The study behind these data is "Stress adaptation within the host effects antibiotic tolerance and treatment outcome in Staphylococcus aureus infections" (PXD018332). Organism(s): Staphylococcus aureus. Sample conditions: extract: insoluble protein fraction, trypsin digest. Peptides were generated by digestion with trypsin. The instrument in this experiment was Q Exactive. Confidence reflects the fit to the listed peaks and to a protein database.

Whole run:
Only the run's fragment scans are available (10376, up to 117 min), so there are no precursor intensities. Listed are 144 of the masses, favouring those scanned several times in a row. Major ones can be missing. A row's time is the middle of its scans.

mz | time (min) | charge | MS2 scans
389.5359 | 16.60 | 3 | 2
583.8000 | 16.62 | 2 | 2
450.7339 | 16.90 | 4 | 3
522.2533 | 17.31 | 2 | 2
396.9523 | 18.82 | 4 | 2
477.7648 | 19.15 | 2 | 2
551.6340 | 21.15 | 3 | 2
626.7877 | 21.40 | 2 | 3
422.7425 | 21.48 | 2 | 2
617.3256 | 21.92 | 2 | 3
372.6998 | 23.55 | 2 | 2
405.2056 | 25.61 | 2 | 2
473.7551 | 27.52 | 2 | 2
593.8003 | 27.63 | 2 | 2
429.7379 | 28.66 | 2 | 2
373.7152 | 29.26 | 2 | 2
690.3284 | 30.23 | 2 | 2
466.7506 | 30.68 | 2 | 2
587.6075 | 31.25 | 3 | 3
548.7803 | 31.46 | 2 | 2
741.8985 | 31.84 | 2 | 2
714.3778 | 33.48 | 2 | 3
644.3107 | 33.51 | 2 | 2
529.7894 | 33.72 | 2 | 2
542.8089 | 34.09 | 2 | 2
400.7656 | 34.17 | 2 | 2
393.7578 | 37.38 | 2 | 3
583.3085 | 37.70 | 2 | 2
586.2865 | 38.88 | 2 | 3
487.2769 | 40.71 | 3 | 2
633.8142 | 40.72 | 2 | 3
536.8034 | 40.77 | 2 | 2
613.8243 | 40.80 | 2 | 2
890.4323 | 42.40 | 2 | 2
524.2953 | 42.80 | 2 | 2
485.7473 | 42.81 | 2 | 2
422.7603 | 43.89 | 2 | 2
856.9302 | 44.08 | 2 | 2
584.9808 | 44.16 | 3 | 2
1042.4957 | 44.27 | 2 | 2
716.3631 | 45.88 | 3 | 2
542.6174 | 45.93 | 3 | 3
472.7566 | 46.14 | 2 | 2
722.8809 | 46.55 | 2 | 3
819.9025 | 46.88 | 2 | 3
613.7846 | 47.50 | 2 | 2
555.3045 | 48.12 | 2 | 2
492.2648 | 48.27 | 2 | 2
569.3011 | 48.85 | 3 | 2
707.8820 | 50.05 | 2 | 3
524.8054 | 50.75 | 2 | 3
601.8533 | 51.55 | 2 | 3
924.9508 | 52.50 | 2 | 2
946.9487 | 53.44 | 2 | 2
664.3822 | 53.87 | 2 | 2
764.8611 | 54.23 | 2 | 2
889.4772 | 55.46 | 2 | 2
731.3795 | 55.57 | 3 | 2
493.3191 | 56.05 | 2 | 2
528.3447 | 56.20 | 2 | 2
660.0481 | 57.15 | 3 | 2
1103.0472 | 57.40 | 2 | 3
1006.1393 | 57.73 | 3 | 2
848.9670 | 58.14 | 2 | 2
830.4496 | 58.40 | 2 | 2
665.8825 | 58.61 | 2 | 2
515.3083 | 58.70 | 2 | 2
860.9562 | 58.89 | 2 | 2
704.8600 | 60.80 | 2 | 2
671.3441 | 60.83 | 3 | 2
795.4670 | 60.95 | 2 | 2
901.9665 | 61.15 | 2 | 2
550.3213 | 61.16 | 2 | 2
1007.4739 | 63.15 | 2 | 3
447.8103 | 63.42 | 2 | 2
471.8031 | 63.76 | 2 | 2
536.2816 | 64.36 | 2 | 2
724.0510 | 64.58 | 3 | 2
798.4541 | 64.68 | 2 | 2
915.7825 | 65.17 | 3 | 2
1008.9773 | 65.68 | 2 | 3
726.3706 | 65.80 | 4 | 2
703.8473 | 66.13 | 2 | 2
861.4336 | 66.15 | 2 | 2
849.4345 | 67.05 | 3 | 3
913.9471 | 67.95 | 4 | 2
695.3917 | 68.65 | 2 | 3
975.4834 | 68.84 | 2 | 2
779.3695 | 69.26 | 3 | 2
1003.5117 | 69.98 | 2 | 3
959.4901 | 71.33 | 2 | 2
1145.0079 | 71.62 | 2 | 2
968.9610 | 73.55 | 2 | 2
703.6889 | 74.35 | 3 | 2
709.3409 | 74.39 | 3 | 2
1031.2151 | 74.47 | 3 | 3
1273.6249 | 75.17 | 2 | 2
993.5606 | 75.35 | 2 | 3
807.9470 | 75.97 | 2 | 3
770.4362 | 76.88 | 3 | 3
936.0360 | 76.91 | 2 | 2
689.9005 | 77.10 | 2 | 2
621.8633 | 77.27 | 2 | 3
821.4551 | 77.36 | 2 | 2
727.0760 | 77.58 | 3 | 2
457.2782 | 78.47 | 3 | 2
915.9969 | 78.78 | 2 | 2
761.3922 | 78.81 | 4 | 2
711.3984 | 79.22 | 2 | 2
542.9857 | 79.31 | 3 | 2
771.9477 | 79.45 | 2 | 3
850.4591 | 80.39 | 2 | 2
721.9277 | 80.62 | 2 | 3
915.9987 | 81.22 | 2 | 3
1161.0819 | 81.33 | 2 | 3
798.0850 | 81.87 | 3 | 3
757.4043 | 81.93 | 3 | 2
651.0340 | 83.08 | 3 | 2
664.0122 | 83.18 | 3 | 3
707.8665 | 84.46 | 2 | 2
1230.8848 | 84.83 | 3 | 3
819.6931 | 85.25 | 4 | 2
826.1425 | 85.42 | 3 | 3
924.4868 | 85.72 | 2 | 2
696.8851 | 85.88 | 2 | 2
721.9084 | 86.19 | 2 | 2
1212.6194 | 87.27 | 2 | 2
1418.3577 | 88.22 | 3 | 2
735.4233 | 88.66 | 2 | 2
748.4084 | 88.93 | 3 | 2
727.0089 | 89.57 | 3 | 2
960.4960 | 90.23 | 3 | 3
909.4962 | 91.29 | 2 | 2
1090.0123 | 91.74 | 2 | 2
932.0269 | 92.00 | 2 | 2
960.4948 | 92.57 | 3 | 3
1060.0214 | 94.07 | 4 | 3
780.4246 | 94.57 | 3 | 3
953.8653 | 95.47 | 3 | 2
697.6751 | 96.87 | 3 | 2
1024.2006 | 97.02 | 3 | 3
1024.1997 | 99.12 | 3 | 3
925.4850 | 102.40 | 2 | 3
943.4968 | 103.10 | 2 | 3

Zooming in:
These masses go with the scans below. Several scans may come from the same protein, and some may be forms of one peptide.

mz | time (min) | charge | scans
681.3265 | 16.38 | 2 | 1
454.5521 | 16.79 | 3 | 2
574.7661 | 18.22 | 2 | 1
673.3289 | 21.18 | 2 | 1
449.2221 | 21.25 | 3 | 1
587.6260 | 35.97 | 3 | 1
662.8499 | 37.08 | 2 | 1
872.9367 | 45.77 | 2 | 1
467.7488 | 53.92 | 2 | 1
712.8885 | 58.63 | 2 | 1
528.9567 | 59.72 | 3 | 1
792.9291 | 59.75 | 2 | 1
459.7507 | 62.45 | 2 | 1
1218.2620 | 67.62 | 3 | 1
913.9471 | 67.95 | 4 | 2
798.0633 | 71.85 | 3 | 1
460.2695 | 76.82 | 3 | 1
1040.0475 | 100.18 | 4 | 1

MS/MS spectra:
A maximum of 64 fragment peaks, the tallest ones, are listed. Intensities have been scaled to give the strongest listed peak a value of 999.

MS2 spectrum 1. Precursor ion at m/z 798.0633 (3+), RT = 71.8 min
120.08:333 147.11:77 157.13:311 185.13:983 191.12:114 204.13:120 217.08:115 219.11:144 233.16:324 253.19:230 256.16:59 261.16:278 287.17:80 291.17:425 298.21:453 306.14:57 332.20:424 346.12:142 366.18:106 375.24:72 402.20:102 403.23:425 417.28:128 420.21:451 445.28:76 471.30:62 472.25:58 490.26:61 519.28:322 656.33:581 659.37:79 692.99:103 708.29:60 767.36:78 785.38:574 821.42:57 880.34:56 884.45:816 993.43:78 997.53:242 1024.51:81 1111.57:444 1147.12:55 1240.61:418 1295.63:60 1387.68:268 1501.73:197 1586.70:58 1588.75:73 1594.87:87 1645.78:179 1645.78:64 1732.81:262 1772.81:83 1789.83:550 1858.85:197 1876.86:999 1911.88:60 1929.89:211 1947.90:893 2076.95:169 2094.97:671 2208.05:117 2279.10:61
Best hit: IAIFASGSGSNFENIVEHVESGK 99%
Interpreted peaks: 147.11 = y(1) +K | 204.13 = y(2) +G | 291.17 = y(3) +S | 420.21 = y(4) +E | 519.28 = y(5) +V | 656.33 = y(6) +H | 785.38 = y(7) +E | 884.45 = y(8) +V | 997.53 = y(9) +I | 1111.57 = y(10) +N | 1240.61 = y(11) +E | 1387.68 = y(12) +F | 1501.73 = y(13) +N | 1588.75 = y(14) +S | 1645.78 = y(15) +G | 1732.81 = y(16) +S | 1789.83 = y(17) +G | 1876.86 = y(18) +S | 1947.90 = y(19) +A | 2094.97 = y(20) +F | 2208.05 = y(21) +I | 2279.10 = y(22) +A | 185.13 = b(2) +IA | 298.21 = b(3) +I | 445.28 = b(4) +F | 402.20 = y(4)-H2O | 767.36 = y(7)-H2O | 490.26 = y(9)-H2O++ | 1772.81 = y(17)-NH3 | 1858.85 = y(18)-H2O | 1929.89 = y(19)-H2O | 2076.95 = y(20)-H2O | 157.13 = a(2) | 417.28 = a(4) | 191.12 = FA-CO internal | 217.08 = ES internal | 219.11 = FA internal | 233.16 = IF-CO internal | 261.16 = IF internal | 306.14 = FAS internal | 332.20 = AIF internal | 366.18 = VEH internal | 403.23 = AIFA internal | 120.08 = imm. F

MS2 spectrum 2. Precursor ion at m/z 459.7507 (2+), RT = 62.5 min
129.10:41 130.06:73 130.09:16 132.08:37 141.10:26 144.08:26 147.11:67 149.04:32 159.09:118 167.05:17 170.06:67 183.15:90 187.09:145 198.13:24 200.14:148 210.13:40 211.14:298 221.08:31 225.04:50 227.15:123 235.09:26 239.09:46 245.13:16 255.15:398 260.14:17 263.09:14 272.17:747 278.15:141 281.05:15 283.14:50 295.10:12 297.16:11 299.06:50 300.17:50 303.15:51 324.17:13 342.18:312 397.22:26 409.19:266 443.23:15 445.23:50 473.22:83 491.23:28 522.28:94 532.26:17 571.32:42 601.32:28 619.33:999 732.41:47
Best hit: WIPLMMK 99%
Interpreted peaks: 147.11 = y(1) +K | 278.15 = y(2) +M | 409.19 = y(3) +M | 522.28 = y(4) +L | 619.33 = y(5) +P | 732.41 = y(6) +I | 300.17 = b(2) +WI | 397.22 = b(3) +P | 129.10 = y(1)-H2O | 130.09 = y(1)-NH3 | 260.14 = y(2)-H2O | 272.17 = a(2) | 183.15 = IP-CO internal | 211.14 = IP internal | 235.09 = MM-CO internal | 245.13 = LM internal | 263.09 = MM internal | 342.18 = PLM internal | 473.22 = PLMM internal | 159.09 = imm. W

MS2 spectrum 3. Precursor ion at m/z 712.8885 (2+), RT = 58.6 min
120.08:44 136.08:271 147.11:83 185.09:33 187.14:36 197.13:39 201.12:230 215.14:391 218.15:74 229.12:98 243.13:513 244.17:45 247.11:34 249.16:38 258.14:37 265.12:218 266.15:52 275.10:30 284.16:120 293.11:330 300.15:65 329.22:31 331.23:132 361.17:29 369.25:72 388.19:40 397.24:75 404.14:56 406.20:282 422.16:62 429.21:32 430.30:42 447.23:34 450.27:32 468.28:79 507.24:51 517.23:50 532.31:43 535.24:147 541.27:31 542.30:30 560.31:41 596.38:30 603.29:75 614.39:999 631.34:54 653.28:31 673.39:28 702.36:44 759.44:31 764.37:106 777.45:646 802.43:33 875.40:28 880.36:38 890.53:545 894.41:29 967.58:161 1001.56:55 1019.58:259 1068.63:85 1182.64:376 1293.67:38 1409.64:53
Best hit: LEYELYPSVIAK 99%
Interpreted peaks: 147.11 = y(1) +K | 218.15 = y(2) +A | 331.23 = y(3) +I | 430.30 = y(4) +V | 614.39 = y(6) +PS | 777.45 = y(7) +Y | 890.53 = y(8) +L | 1019.58 = y(9) +E | 1182.64 = y(10) +Y | 243.13 = b(2) +LE | 406.20 = b(3) +Y | 535.24 = b(4) +E | 201.12 = y(2)-NH3 | 596.38 = y(6)-H2O | 759.44 = y(7)-H2O | 1001.56 = y(9)-H2O | 1293.67 = y(11)-H2O | 388.19 = b(3)-H2O | 517.23 = b(4)-H2O | 215.14 = a(2) | 507.24 = a(4) | 185.09 = PS internal | 265.12 = EY-CO internal | 266.15 = PSV-H2O internal | 275.10 = EY-H2O internal | 284.16 = PSV internal | 293.11 = EY internal | 397.24 = PSVI internal | 404.14 = EYE-H2O internal | 422.16 = EYE internal | 468.28 = PSVIA internal | 136.08 = imm. Y

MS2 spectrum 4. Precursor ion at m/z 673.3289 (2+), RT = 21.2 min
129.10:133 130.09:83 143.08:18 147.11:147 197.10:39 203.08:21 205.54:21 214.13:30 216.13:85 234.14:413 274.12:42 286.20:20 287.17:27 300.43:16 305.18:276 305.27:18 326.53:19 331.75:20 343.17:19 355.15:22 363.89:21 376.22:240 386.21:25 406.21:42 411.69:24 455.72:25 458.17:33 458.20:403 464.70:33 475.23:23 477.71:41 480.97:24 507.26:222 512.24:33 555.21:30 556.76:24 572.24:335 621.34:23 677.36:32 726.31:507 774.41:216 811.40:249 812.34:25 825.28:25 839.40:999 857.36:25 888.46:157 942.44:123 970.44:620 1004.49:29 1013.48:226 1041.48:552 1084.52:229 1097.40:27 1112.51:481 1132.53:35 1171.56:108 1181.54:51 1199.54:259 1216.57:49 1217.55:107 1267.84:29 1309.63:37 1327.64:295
Best hit: GREDNPGIMAASK 99%
Interpreted peaks: 147.11 = y(1) +K | 234.14 = y(2) +S | 305.18 = y(3) +A | 376.22 = y(4) +A | 507.26 = y(5) +M | 677.36 = y(7) +GI | 774.41 = y(8) +P | 888.46 = y(9) +N | 1132.53 = y(11) +ED | 214.13 = b(2) +GR | 343.17 = b(3) +E | 458.20 = b(4) +D | 572.24 = b(5) +N | 726.31 = b(7) +PG | 839.40 = b(8) +I | 970.44 = b(9) +M | 1041.48 = b(10) +A | 1112.51 = b(11) +A | 556.76 = b(11)++ | 1199.54 = b(12) +S | 129.10 = y(1)-H2O | 130.09 = y(1)-NH3 | 216.13 = y(2)-H2O | 287.17 = y(3)-H2O | 197.10 = b(2)-NH3 | 555.21 = b(5)-NH3 | 355.15 = b(7)-NH3++ | 411.69 = b(8)-NH3++ | 512.24 = b(10)-H2O++ | 1181.54 = b(12)-H2O | 811.40 = a(8) | 942.44 = a(9) | 1013.48 = a(10) | 1084.52 = a(11) | 1171.56 = a(12) | 143.08 = AA internal | 203.08 = MA internal | 274.12 = MAA internal

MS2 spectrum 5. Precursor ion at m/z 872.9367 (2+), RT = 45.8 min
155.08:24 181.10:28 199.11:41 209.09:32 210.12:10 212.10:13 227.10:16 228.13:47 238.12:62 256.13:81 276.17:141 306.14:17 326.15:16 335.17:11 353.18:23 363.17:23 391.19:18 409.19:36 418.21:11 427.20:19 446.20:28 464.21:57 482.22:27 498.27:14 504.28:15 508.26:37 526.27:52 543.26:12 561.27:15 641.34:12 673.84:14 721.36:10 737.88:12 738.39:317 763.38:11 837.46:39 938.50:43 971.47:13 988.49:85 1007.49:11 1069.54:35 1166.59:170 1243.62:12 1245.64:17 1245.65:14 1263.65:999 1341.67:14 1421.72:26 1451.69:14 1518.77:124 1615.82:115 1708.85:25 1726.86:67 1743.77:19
Best hit: EPPGTPPMTVPHLDTR 99%
Interpreted peaks: 276.17 = y(2) +TR | 391.19 = y(3) +D | 504.28 = y(4) +L | 641.34 = y(5) +H | 738.39 = y(6) +P | 837.46 = y(7) +V | 938.50 = y(8) +T | 1069.54 = y(9) +M | 1166.59 = y(10) +P | 1263.65 = y(11) +P | 1421.72 = y(13) +GT | 1518.77 = y(14) +P | 1615.82 = y(15) +P | 227.10 = b(2) +EP | 482.22 = b(5) +PGT | 1007.49 = b(10) | 721.36 = y(6)-NH3 | 526.27 = y(9)-H2O++ | 1245.64 = y(11)-H2O | 673.84 = y(12)-H2O++ | 209.09 = b(2)-H2O | 306.14 = b(3)-H2O | 363.17 = b(4)-H2O | 464.21 = b(5)-H2O | 561.27 = b(6)-H2O | 1451.69 = b(14)-H2O | 199.11 = a(2) | 155.08 = PG internal | 238.12 = PGT-H2O internal | 256.13 = PGT internal | 326.15 = PPM internal | 353.18 = PPGT internal | 427.20 = TPPM internal

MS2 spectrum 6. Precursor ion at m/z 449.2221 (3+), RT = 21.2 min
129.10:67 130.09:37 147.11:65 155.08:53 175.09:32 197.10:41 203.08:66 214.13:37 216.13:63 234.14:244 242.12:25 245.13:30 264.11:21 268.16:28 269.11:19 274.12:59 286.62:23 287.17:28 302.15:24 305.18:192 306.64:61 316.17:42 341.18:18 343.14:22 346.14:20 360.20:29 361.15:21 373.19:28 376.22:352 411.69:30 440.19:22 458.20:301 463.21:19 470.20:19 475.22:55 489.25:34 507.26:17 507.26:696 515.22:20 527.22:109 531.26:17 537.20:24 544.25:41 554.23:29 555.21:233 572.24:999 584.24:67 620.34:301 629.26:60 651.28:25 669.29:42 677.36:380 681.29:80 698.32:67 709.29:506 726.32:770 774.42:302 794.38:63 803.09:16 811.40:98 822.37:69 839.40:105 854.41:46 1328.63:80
Same neutral mass as scan 4, in a different charge state and at about the same time. The peaks in common include scan 4's b(8), y(1), y(2), y(3), y(4), y(5), y(7) and y(8).
Best hit: GREDNPGIMAASK 99%
Interpreted peaks: 147.11 = y(1) +K | 234.14 = y(2) +S | 305.18 = y(3) +A | 376.22 = y(4) +A | 507.26 = y(5) +M | 620.34 = y(6) +I | 677.36 = y(7) +G | 774.42 = y(8) +P | 214.13 = b(2) +GR | 458.20 = b(4) +ED | 572.24 = b(5) +N | 286.62 = b(5)++ | 669.29 = b(6) +P | 726.32 = b(7) +G | 839.40 = b(8) +I | 129.10 = y(1)-H2O | 130.09 = y(1)-NH3 | 216.13 = y(2)-H2O | 287.17 = y(3)-H2O | 489.25 = y(5)-H2O | 245.13 = y(5)-H2O++ | 197.10 = b(2)-NH3 | 440.19 = b(4)-H2O | 554.23 = b(5)-H2O | 555.21 = b(5)-NH3 | 651.28 = b(6)-H2O | 709.29 = b(7)-NH3 | 822.37 = b(8)-NH3 | 411.69 = b(8)-NH3++ | 544.25 = a(5) | 698.32 = a(7) | 811.40 = a(8) | 155.08 = PG internal | 175.09 = MA-CO internal | 203.08 = MA internal | 268.16 = PGI internal | 274.12 = MAA internal | 302.15 = GIM internal | 316.17 = IMA internal | 361.15 = MAAS internal | 373.19 = GIMA internal | 515.22 = REDN internal

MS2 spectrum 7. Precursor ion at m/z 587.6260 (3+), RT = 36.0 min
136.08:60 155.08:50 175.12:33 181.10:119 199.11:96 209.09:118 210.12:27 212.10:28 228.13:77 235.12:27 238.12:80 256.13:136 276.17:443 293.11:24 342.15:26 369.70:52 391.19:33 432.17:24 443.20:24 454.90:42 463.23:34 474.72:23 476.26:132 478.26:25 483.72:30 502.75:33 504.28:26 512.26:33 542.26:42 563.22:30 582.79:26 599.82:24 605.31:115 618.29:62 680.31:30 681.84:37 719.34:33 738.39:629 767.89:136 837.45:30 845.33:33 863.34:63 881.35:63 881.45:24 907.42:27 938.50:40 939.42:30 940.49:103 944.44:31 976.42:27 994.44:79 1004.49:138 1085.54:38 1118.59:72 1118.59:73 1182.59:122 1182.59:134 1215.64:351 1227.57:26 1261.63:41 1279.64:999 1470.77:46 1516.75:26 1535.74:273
Relative to scan 5, the neutral mass is about 16.00 Da heavier. The peaks in common include scan 5's y(2), y(3), y(4), y(6), y(7) and y(8). Moved by the same mass: scan 5's y(9) to 1085.54, y(10) to 1182.59, y(11) to 1279.64.
Best hit: EPPGTPPM(+15.99)TVPHLDTR 99%
Interpreted peaks: 175.12 = y(1) +R | 276.17 = y(2) +T | 391.19 = y(3) +D | 504.28 = y(4) +L | 738.39 = y(6) +PH | 369.70 = y(6)++ | 837.45 = y(7) +V | 938.50 = y(8) +T | 1085.54 = y(9) +M(+15.99) | 1182.59 = y(10) +P | 1279.64 = y(11) +P | 767.89 = y(14)++ +PGT | 512.26 = y(14)+++ | 1118.59 = y(10)-CH4SO | 582.79 = y(10)-H2O++ | 1215.64 = y(11)-CH4SO | 1261.63 = y(11)-H2O | 681.84 = y(12)-H2O++ | 1470.77 = y(14)-CH4SO | 1516.75 = y(14)-H2O | 209.09 = b(2)-H2O | 199.11 = a(2) | 155.08 = PG internal | 235.12 = PH internal | 238.12 = PGT-H2O internal | 256.13 = PGT internal | 342.15 = PPM(+15.99) internal | 443.20 = TPPM(+15.99) internal | 463.23 = PHLD internal | 542.26 = PPM(+15.99)TV internal
Likely co-fragmented peptide: YHPHGDSSIYEAMVR, 3+, precursor 587.94. Ions: 476.26 = y(4) | 605.31 = y(5) | 881.35 = b(8) | 881.45 = y(7) | 994.44 = b(9) | 1227.57 = y(11)

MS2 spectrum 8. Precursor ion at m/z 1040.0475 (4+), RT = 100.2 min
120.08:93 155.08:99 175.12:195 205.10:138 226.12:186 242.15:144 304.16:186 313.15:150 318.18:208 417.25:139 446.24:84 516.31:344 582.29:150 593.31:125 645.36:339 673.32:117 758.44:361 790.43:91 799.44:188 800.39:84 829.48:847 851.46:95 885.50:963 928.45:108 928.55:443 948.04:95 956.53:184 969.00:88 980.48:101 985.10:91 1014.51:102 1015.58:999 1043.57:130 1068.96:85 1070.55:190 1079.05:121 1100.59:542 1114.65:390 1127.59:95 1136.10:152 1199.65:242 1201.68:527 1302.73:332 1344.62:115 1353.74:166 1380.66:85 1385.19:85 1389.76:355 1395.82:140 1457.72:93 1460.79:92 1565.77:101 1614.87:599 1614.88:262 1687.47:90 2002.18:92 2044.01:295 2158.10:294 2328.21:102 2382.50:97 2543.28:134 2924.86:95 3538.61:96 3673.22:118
Best hit: GFIQFGTEVVNSQDHTVIALLGESPGASTSVSVALEVLER 90%
Interpreted peaks: 175.12 = y(1) +R | 304.16 = y(2) +E | 417.25 = y(3) +L | 516.31 = y(4) +V | 645.36 = y(5) +E | 758.44 = y(6) +L | 829.48 = y(7) +A | 928.55 = y(8) +V | 1015.58 = y(9) +S | 1114.65 = y(10) +V | 1201.68 = y(11) +S | 1302.73 = y(12) +T | 1389.76 = y(13) +S | 1460.79 = y(14) +A | 1614.87 = y(16) +PG | 851.46 = y(17)++ +S | 205.10 = b(2) +GF | 318.18 = b(3) +I | 446.24 = b(4) +Q | 593.31 = b(5) +F | 2044.01 = b(19) | 1079.05 = b(20)++ +L | 2543.28 = b(24) | 1070.55 = b(20)-NH3++ | 155.08 = PG internal | 226.12 = PGA internal | 242.15 = IQ internal | 313.15 = SPGA internal | 120.08 = imm. F

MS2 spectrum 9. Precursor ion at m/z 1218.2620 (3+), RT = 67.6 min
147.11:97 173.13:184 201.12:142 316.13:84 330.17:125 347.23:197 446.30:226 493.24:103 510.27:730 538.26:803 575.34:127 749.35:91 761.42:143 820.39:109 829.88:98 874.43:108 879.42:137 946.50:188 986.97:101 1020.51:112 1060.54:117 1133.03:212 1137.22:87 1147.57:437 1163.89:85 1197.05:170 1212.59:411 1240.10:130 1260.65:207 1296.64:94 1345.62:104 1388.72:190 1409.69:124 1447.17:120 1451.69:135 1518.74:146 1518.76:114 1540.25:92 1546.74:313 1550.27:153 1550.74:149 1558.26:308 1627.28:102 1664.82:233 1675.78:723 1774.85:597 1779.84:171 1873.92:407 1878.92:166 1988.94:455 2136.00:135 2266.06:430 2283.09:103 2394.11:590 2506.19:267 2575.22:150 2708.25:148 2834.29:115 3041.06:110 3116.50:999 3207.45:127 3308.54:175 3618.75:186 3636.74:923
Best hit: SIEAHPNATVQFNHEVVDFEQLSNGQWEVTVK 99%
Interpreted peaks: 147.11 = y(1) +K | 347.23 = y(3) +TV | 446.30 = y(4) +V | 575.34 = y(5) +E | 761.42 = y(6) +W | 946.50 = y(8) +GQ | 1060.54 = y(9) +N | 1147.57 = y(10) +S | 1260.65 = y(11) +L | 1388.72 = y(12) +Q | 1664.82 = y(14) +FE | 1779.84 = y(15) +D | 1878.92 = y(16) +V | 1558.26 = y(27)++ | 201.12 = b(2) +SI | 330.17 = b(3) +E | 538.26 = b(5) +AH | 749.35 = b(7) +PN | 820.39 = b(8) +A | 1020.51 = b(10) +TV | 1409.69 = b(13) +QFN | 1546.74 = b(14) +H | 1675.78 = b(15) +E | 1774.85 = b(16) +V | 1873.92 = b(17) +V | 1988.94 = b(18) +D | 2136.00 = b(19) +F | 1133.03 = b(20)++ +E | 1197.05 = b(21)++ +Q | 2506.19 = b(22) +L | 3207.45 = b(28) | 829.88 = b(15)-NH3++ | 879.42 = b(16)-NH3++ | 2575.22 = b(23)-H2O | 1345.62 = b(24)-NH3++ | 173.13 = a(2) | 510.27 = a(5) | 1518.74 = a(14) | 1212.59 = precursor-NH3+++ | 316.13 = WE internal

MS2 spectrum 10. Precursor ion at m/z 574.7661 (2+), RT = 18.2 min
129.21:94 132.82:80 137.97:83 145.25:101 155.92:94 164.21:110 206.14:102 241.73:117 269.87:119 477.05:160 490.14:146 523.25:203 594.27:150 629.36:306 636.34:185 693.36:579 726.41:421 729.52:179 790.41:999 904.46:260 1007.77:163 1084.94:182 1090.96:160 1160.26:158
Best hit: EDNPGIM(+15.99)AASK 99%
Interpreted peaks: 523.25 = y(5) | 636.34 = y(6) +I | 693.36 = y(7) +G | 790.41 = y(8) +P | 904.46 = y(9) +N | 629.36 = y(7)-CH4SO | 726.41 = y(8)-CH4SO

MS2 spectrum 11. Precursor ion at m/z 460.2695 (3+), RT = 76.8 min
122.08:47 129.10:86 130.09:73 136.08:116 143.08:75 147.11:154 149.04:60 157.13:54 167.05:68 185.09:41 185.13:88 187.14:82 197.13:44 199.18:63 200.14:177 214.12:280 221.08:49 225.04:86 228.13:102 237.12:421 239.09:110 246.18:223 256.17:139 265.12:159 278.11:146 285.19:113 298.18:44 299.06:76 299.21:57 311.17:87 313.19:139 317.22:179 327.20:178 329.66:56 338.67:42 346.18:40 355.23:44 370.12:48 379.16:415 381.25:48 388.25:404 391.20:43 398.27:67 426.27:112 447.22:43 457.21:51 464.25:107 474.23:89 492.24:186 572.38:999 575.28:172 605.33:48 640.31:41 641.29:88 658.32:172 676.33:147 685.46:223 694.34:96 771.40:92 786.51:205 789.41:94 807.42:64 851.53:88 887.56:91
Best hit: TYNITTLLAAAVK 99%
Interpreted peaks: 147.11 = y(1) +K | 246.18 = y(2) +V | 317.22 = y(3) +A | 388.25 = y(4) +A | 572.38 = y(6) +LA | 685.46 = y(7) +L | 786.51 = y(8) +T | 887.56 = y(9) +T | 265.12 = b(2) +TY | 379.16 = b(3) +N | 492.24 = b(4) +I | 694.34 = b(6) +TT | 807.42 = b(7) +L | 129.10 = y(1)-H2O | 130.09 = y(1)-NH3 | 299.21 = y(3)-H2O | 474.23 = b(4)-H2O | 575.28 = b(5)-H2O | 676.33 = b(6)-H2O | 789.41 = b(7)-H2O | 237.12 = a(2) | 464.25 = a(4) | 143.08 = AA internal | 157.13 = LA-CO internal | 185.13 = LA internal | 200.14 = NI-CO internal | 214.12 = AAA internal | 228.13 = NI internal | 256.17 = LAA internal | 278.11 = YN internal | 313.19 = AAAV internal | 327.20 = LAAA internal | 391.20 = YNI internal | 136.08 = imm. Y

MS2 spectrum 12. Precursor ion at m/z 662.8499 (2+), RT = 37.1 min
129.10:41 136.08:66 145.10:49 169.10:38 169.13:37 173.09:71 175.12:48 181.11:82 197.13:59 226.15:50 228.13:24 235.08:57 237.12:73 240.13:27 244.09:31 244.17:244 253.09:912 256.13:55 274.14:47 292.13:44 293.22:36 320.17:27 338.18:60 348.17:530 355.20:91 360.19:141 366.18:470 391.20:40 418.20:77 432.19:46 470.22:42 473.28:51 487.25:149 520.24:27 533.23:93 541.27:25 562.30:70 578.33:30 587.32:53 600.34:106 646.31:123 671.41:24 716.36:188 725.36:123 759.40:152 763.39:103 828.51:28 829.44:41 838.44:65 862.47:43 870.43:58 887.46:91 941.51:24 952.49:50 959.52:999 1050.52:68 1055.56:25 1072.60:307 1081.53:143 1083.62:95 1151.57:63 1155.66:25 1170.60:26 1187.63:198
Best hit: HDIPVYINEPK 99%
Interpreted peaks: 244.17 = y(2) +PK | 487.25 = y(4) +NE | 600.34 = y(5) +I | 763.39 = y(6) +Y | 862.47 = y(7) +V | 959.52 = y(8) +P | 1072.60 = y(9) +I | 1187.63 = y(10) +D | 253.09 = b(2) +HD | 366.18 = b(3) +I | 562.30 = b(5) +PV | 725.36 = b(6) +Y | 838.44 = b(7) +I | 952.49 = b(8) +N | 1081.53 = b(9) +E | 541.27 = b(9)++ | 129.10 = y(1)-H2O | 226.15 = y(2)-H2O | 355.20 = y(3)-H2O | 470.22 = y(4)-NH3 | 941.51 = y(8)-H2O | 1170.60 = y(10)-NH3 | 235.08 = b(2)-H2O | 348.17 = b(3)-H2O | 338.18 = a(3) | 169.13 = PV-CO internal | 197.13 = PV internal | 228.13 = IN internal | 244.09 = NE internal | 360.19 = PVY internal | 391.20 = YIN internal | 473.28 = IPVY internal | 520.24 = YINE internal | 587.32 = PVYIN internal | 716.36 = PVYINE internal | 136.08 = imm. Y

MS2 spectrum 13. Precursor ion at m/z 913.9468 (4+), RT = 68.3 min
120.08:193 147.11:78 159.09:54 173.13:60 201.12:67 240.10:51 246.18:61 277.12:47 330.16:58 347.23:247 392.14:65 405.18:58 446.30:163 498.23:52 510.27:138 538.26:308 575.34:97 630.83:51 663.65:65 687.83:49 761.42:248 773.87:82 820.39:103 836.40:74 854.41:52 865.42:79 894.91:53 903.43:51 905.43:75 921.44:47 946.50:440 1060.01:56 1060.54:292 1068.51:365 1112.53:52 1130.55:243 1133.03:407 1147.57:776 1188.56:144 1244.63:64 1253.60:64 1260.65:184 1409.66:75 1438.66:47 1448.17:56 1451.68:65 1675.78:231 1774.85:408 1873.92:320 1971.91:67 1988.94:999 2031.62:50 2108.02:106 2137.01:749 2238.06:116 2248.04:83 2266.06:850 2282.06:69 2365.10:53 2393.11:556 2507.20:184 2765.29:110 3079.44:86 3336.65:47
The same neutral mass as scan 9, in a different charge state. The peaks in common include scan 9's y(3), y(4), y(5), y(6), y(8), y(9), y(10) and y(11).
Best hit: SIEAHPNATVQFNHEVVDFEQLSNGQWEVTVK 99%
Interpreted peaks: 147.11 = y(1) +K | 246.18 = y(2) +V | 347.23 = y(3) +T | 446.30 = y(4) +V | 575.34 = y(5) +E | 761.42 = y(6) +W | 946.50 = y(8) +GQ | 1060.54 = y(9) +N | 1147.57 = y(10) +S | 1260.65 = y(11) +L | 630.83 = y(11)++ | 201.12 = b(2) +SI | 330.16 = b(3) +E | 538.26 = b(5) +AH | 820.39 = b(8) +PNA | 921.44 = b(9) +T | 1409.66 = b(13) | 773.87 = b(14)++ +H | 1675.78 = b(15) +E | 1774.85 = b(16) +V | 1873.92 = b(17) +V | 1988.94 = b(18) +D | 663.65 = b(18)+++ | 1068.51 = b(19)++ +F | 1133.03 = b(20)++ +E | 2393.11 = b(21) +Q | 1253.60 = b(22)++ +L | 903.43 = b(9)-H2O | 1130.55 = b(11)-H2O | 1971.91 = b(18)-NH3 | 2248.04 = b(20)-NH3 | 173.13 = a(2) | 510.27 = a(5) | 277.12 = FE internal | 392.14 = DFE internal | 405.18 = FEQ internal | 120.08 = imm. F | 159.09 = imm. W

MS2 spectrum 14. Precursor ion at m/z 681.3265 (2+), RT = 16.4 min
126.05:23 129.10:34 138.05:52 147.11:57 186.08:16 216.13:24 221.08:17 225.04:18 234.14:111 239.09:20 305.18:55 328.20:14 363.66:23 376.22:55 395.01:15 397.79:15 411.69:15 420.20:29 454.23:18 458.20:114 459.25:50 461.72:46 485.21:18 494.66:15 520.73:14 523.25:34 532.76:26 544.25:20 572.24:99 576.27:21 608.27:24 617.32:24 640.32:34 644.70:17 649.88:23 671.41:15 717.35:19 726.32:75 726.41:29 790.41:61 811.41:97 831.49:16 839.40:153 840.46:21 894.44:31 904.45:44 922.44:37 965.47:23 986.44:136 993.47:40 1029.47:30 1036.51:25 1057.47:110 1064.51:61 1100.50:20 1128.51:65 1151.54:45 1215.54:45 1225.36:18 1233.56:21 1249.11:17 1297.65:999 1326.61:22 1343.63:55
Relative to scan 6, the neutral mass is about 15.99 Da heavier. Recurring here: that scan's b(4), b(5), b(7), b(8), y(1), y(2), y(3) and y(4). Shifted by that mass: scan 6's y(5) to 523.25, y(8) to 790.41.
Best hit: GREDNPGIM(+15.99)AASK 99%
Interpreted peaks: 147.11 = y(1) +K | 234.14 = y(2) +S | 305.18 = y(3) +A | 376.22 = y(4) +A | 523.25 = y(5) +M(+15.99) | 790.41 = y(8) +PGI | 904.45 = y(9) +N | 458.20 = b(4) | 572.24 = b(5) +N | 726.32 = b(7) +PG | 363.66 = b(7)++ | 839.40 = b(8) +I | 420.20 = b(8)++ | 986.44 = b(9) +M(+15.99) | 1057.47 = b(10) +A | 1128.51 = b(11) +A | 1215.54 = b(12) +S | 608.27 = b(12)++ | 129.10 = y(1)-H2O | 216.13 = y(2)-H2O | 459.25 = y(5)-CH4SO | 726.41 = y(8)-CH4SO | 840.46 = y(9)-CH4SO | 411.69 = b(8)-NH3++ | 922.44 = b(9)-CH4SO | 485.21 = b(9)-NH3++ | 993.47 = b(10)-CH4SO | 520.73 = b(10)-NH3++ | 1064.51 = b(11)-CH4SO | 1151.54 = b(12)-CH4SO | 544.25 = a(5) | 811.41 = a(8) | 1029.47 = a(10)

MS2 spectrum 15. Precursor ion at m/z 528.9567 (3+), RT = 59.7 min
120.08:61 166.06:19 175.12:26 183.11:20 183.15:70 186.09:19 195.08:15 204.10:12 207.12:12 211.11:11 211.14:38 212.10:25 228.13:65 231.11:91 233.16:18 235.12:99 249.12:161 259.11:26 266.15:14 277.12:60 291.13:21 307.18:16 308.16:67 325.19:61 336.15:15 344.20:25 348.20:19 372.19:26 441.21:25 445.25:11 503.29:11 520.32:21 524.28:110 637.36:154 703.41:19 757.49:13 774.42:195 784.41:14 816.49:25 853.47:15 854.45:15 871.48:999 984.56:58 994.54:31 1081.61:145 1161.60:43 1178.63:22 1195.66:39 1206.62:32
Best hit: EFINPLPHISYVR 99%
Interpreted peaks: 175.12 = y(1) +R | 524.28 = y(4) +SYV | 637.36 = y(5) +I | 774.42 = y(6) +H | 871.48 = y(7) +P | 984.56 = y(8) +L | 1081.61 = y(9) +P | 1195.66 = y(10) +N | 277.12 = b(2) +EF | 853.47 = y(7)-H2O | 854.45 = y(7)-NH3 | 1178.63 = y(10)-NH3 | 259.11 = b(2)-H2O | 372.19 = b(3)-H2O | 249.12 = a(2) | 183.15 = PL-CO internal | 207.12 = PH-CO internal | 211.14 = PL internal | 212.10 = NP internal | 228.13 = IN internal | 235.12 = PH internal | 325.19 = INP internal | 348.20 = LPH internal | 445.25 = PLPH internal | 120.08 = imm. F

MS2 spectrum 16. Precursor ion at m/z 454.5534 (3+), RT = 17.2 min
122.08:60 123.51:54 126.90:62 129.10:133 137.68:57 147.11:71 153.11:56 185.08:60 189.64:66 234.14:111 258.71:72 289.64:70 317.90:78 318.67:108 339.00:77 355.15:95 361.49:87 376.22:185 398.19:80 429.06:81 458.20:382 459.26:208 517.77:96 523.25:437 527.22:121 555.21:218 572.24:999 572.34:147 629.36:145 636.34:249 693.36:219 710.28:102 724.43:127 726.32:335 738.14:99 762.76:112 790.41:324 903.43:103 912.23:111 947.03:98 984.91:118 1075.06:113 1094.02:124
The same neutral mass as scan 14, in a different charge state. Recurring here: scan 14's b(4), b(5), b(7), y(1), y(2), y(4), y(5) and y(8).
Best hit: GREDNPGIM(+15.99)AASK 99%
Interpreted peaks: 147.11 = y(1) +K | 234.14 = y(2) +S | 376.22 = y(4) +AA | 523.25 = y(5) +M(+15.99) | 636.34 = y(6) +I | 318.67 = y(6)++ | 693.36 = y(7) +G | 790.41 = y(8) +P | 458.20 = b(4) | 572.24 = b(5) +N | 726.32 = b(7) +PG | 129.10 = y(1)-H2O | 459.26 = y(5)-CH4SO | 572.34 = y(6)-CH4SO | 629.36 = y(7)-CH4SO | 555.21 = b(5)-NH3 | 355.15 = b(7)-NH3++

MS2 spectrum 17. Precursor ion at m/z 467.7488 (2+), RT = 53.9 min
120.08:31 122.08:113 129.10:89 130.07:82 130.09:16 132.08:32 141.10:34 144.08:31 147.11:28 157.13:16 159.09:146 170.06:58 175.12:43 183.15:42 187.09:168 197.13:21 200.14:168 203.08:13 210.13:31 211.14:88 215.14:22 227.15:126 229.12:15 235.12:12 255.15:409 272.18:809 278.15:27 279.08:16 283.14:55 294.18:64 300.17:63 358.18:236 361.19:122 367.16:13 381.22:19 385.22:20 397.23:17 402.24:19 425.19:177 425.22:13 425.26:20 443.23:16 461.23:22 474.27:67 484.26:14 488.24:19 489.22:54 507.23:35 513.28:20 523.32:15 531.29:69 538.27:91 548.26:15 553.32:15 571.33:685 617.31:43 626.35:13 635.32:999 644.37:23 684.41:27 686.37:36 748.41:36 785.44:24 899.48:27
Relative to scan 2, the neutral mass is about 16.00 Da heavier. The peaks in common include that scan's b(2), b(3), y(1) and y(2). Shifted by that mass: scan 2's y(3) to 425.19, y(4) to 538.27, y(5) to 635.32, y(6) to 748.41.
Best hit: WIPLM(+15.99)MK 95%; alternatively WIPLMM(+15.99)K 5%
Interpreted peaks (best match): 147.11 = y(1) +K | 278.15 = y(2) +M | 425.19 = y(3) +M(+15.99) | 538.27 = y(4) +L | 635.32 = y(5) +P | 748.41 = y(6) +I | 300.17 = b(2) +WI | 397.23 = b(3) +P | 129.10 = y(1)-H2O | 130.09 = y(1)-NH3 | 361.19 = y(3)-CH4SO | 474.27 = y(4)-CH4SO | 571.33 = y(5)-CH4SO | 684.41 = y(6)-CH4SO | 272.18 = a(2) | 183.15 = IP-CO internal | 211.14 = IP internal | 279.08 = M(+15.99)M internal | 358.18 = PLM(+15.99) internal | 489.22 = PLM(+15.99)M internal | 159.09 = imm. W

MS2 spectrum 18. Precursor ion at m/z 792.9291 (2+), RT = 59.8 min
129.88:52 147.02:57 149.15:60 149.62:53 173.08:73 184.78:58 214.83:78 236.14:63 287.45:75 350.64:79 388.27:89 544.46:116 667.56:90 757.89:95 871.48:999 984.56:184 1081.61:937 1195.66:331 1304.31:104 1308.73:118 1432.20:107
Same neutral mass as scan 15, in a different charge state and at about the same time. The peaks in common include scan 15's y(7), y(8), y(9) and y(10).
Best hit: EFINPLPHISYVR 90%
Interpreted peaks: 871.48 = y(7) | 984.56 = y(8) +L | 1081.61 = y(9) +P | 1195.66 = y(10) +N | 1308.73 = y(11) +I

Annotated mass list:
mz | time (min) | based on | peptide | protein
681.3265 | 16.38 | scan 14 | GREDNPGIM(+15.99)AASK | mqo2
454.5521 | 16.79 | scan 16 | GREDNPGIM(+15.99)AASK | mqo2
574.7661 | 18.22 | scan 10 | EDNPGIM(+15.99)AASK | mqo2
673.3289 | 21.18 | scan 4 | GREDNPGIMAASK | mqo2
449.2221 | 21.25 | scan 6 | GREDNPGIMAASK | mqo2
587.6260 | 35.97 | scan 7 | EPPGTPPM(+15.99)TVPHLDTR | mqo2
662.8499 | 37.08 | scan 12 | HDIPVYINEPK | purN
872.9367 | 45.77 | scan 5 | EPPGTPPMTVPHLDTR | mqo2
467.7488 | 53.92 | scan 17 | WIPLM(+15.99)MK (site uncertain) | mqo2
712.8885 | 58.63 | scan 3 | LEYELYPSVIAK | purN
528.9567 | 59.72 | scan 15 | EFINPLPHISYVR | mqo2
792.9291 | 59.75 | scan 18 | EFINPLPHISYVR | mqo2
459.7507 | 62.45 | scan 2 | WIPLMMK | mqo2
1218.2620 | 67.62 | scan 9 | SIEAHPNATVQFNHEVVDFEQLSNGQWEVTVK | mqo2
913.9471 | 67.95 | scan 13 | SIEAHPNATVQFNHEVVDFEQLSNGQWEVTVK | mqo2
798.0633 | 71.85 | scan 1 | IAIFASGSGSNFENIVEHVESGK | purN
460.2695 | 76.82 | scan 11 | TYNITTLLAAAVK | mqo2
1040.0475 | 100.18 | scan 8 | GFIQFGTEVVNSQDHTVIALLGESPGASTSVSVALEVLER | mqo2

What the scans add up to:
- Scans 1, 3 and 12: 3 peptides of Phosphoribosylglycinamide formyltransferase (purN, P65897). These scans cover residues 4-26, 51-61 and 174-185 of its 188 residues.
- Scans 2, 4, 5, 6, 7, 8, 9, 10, 11, 13, 14, 15, 16, 17 and 18: 8 peptides of Probable malate:quinone oxidoreductase 2 (mqo2, P65424). These scans cover residues 108-120, 156-175, 194-225, 292-307, 342-354 and 410-449 of its 498 residues.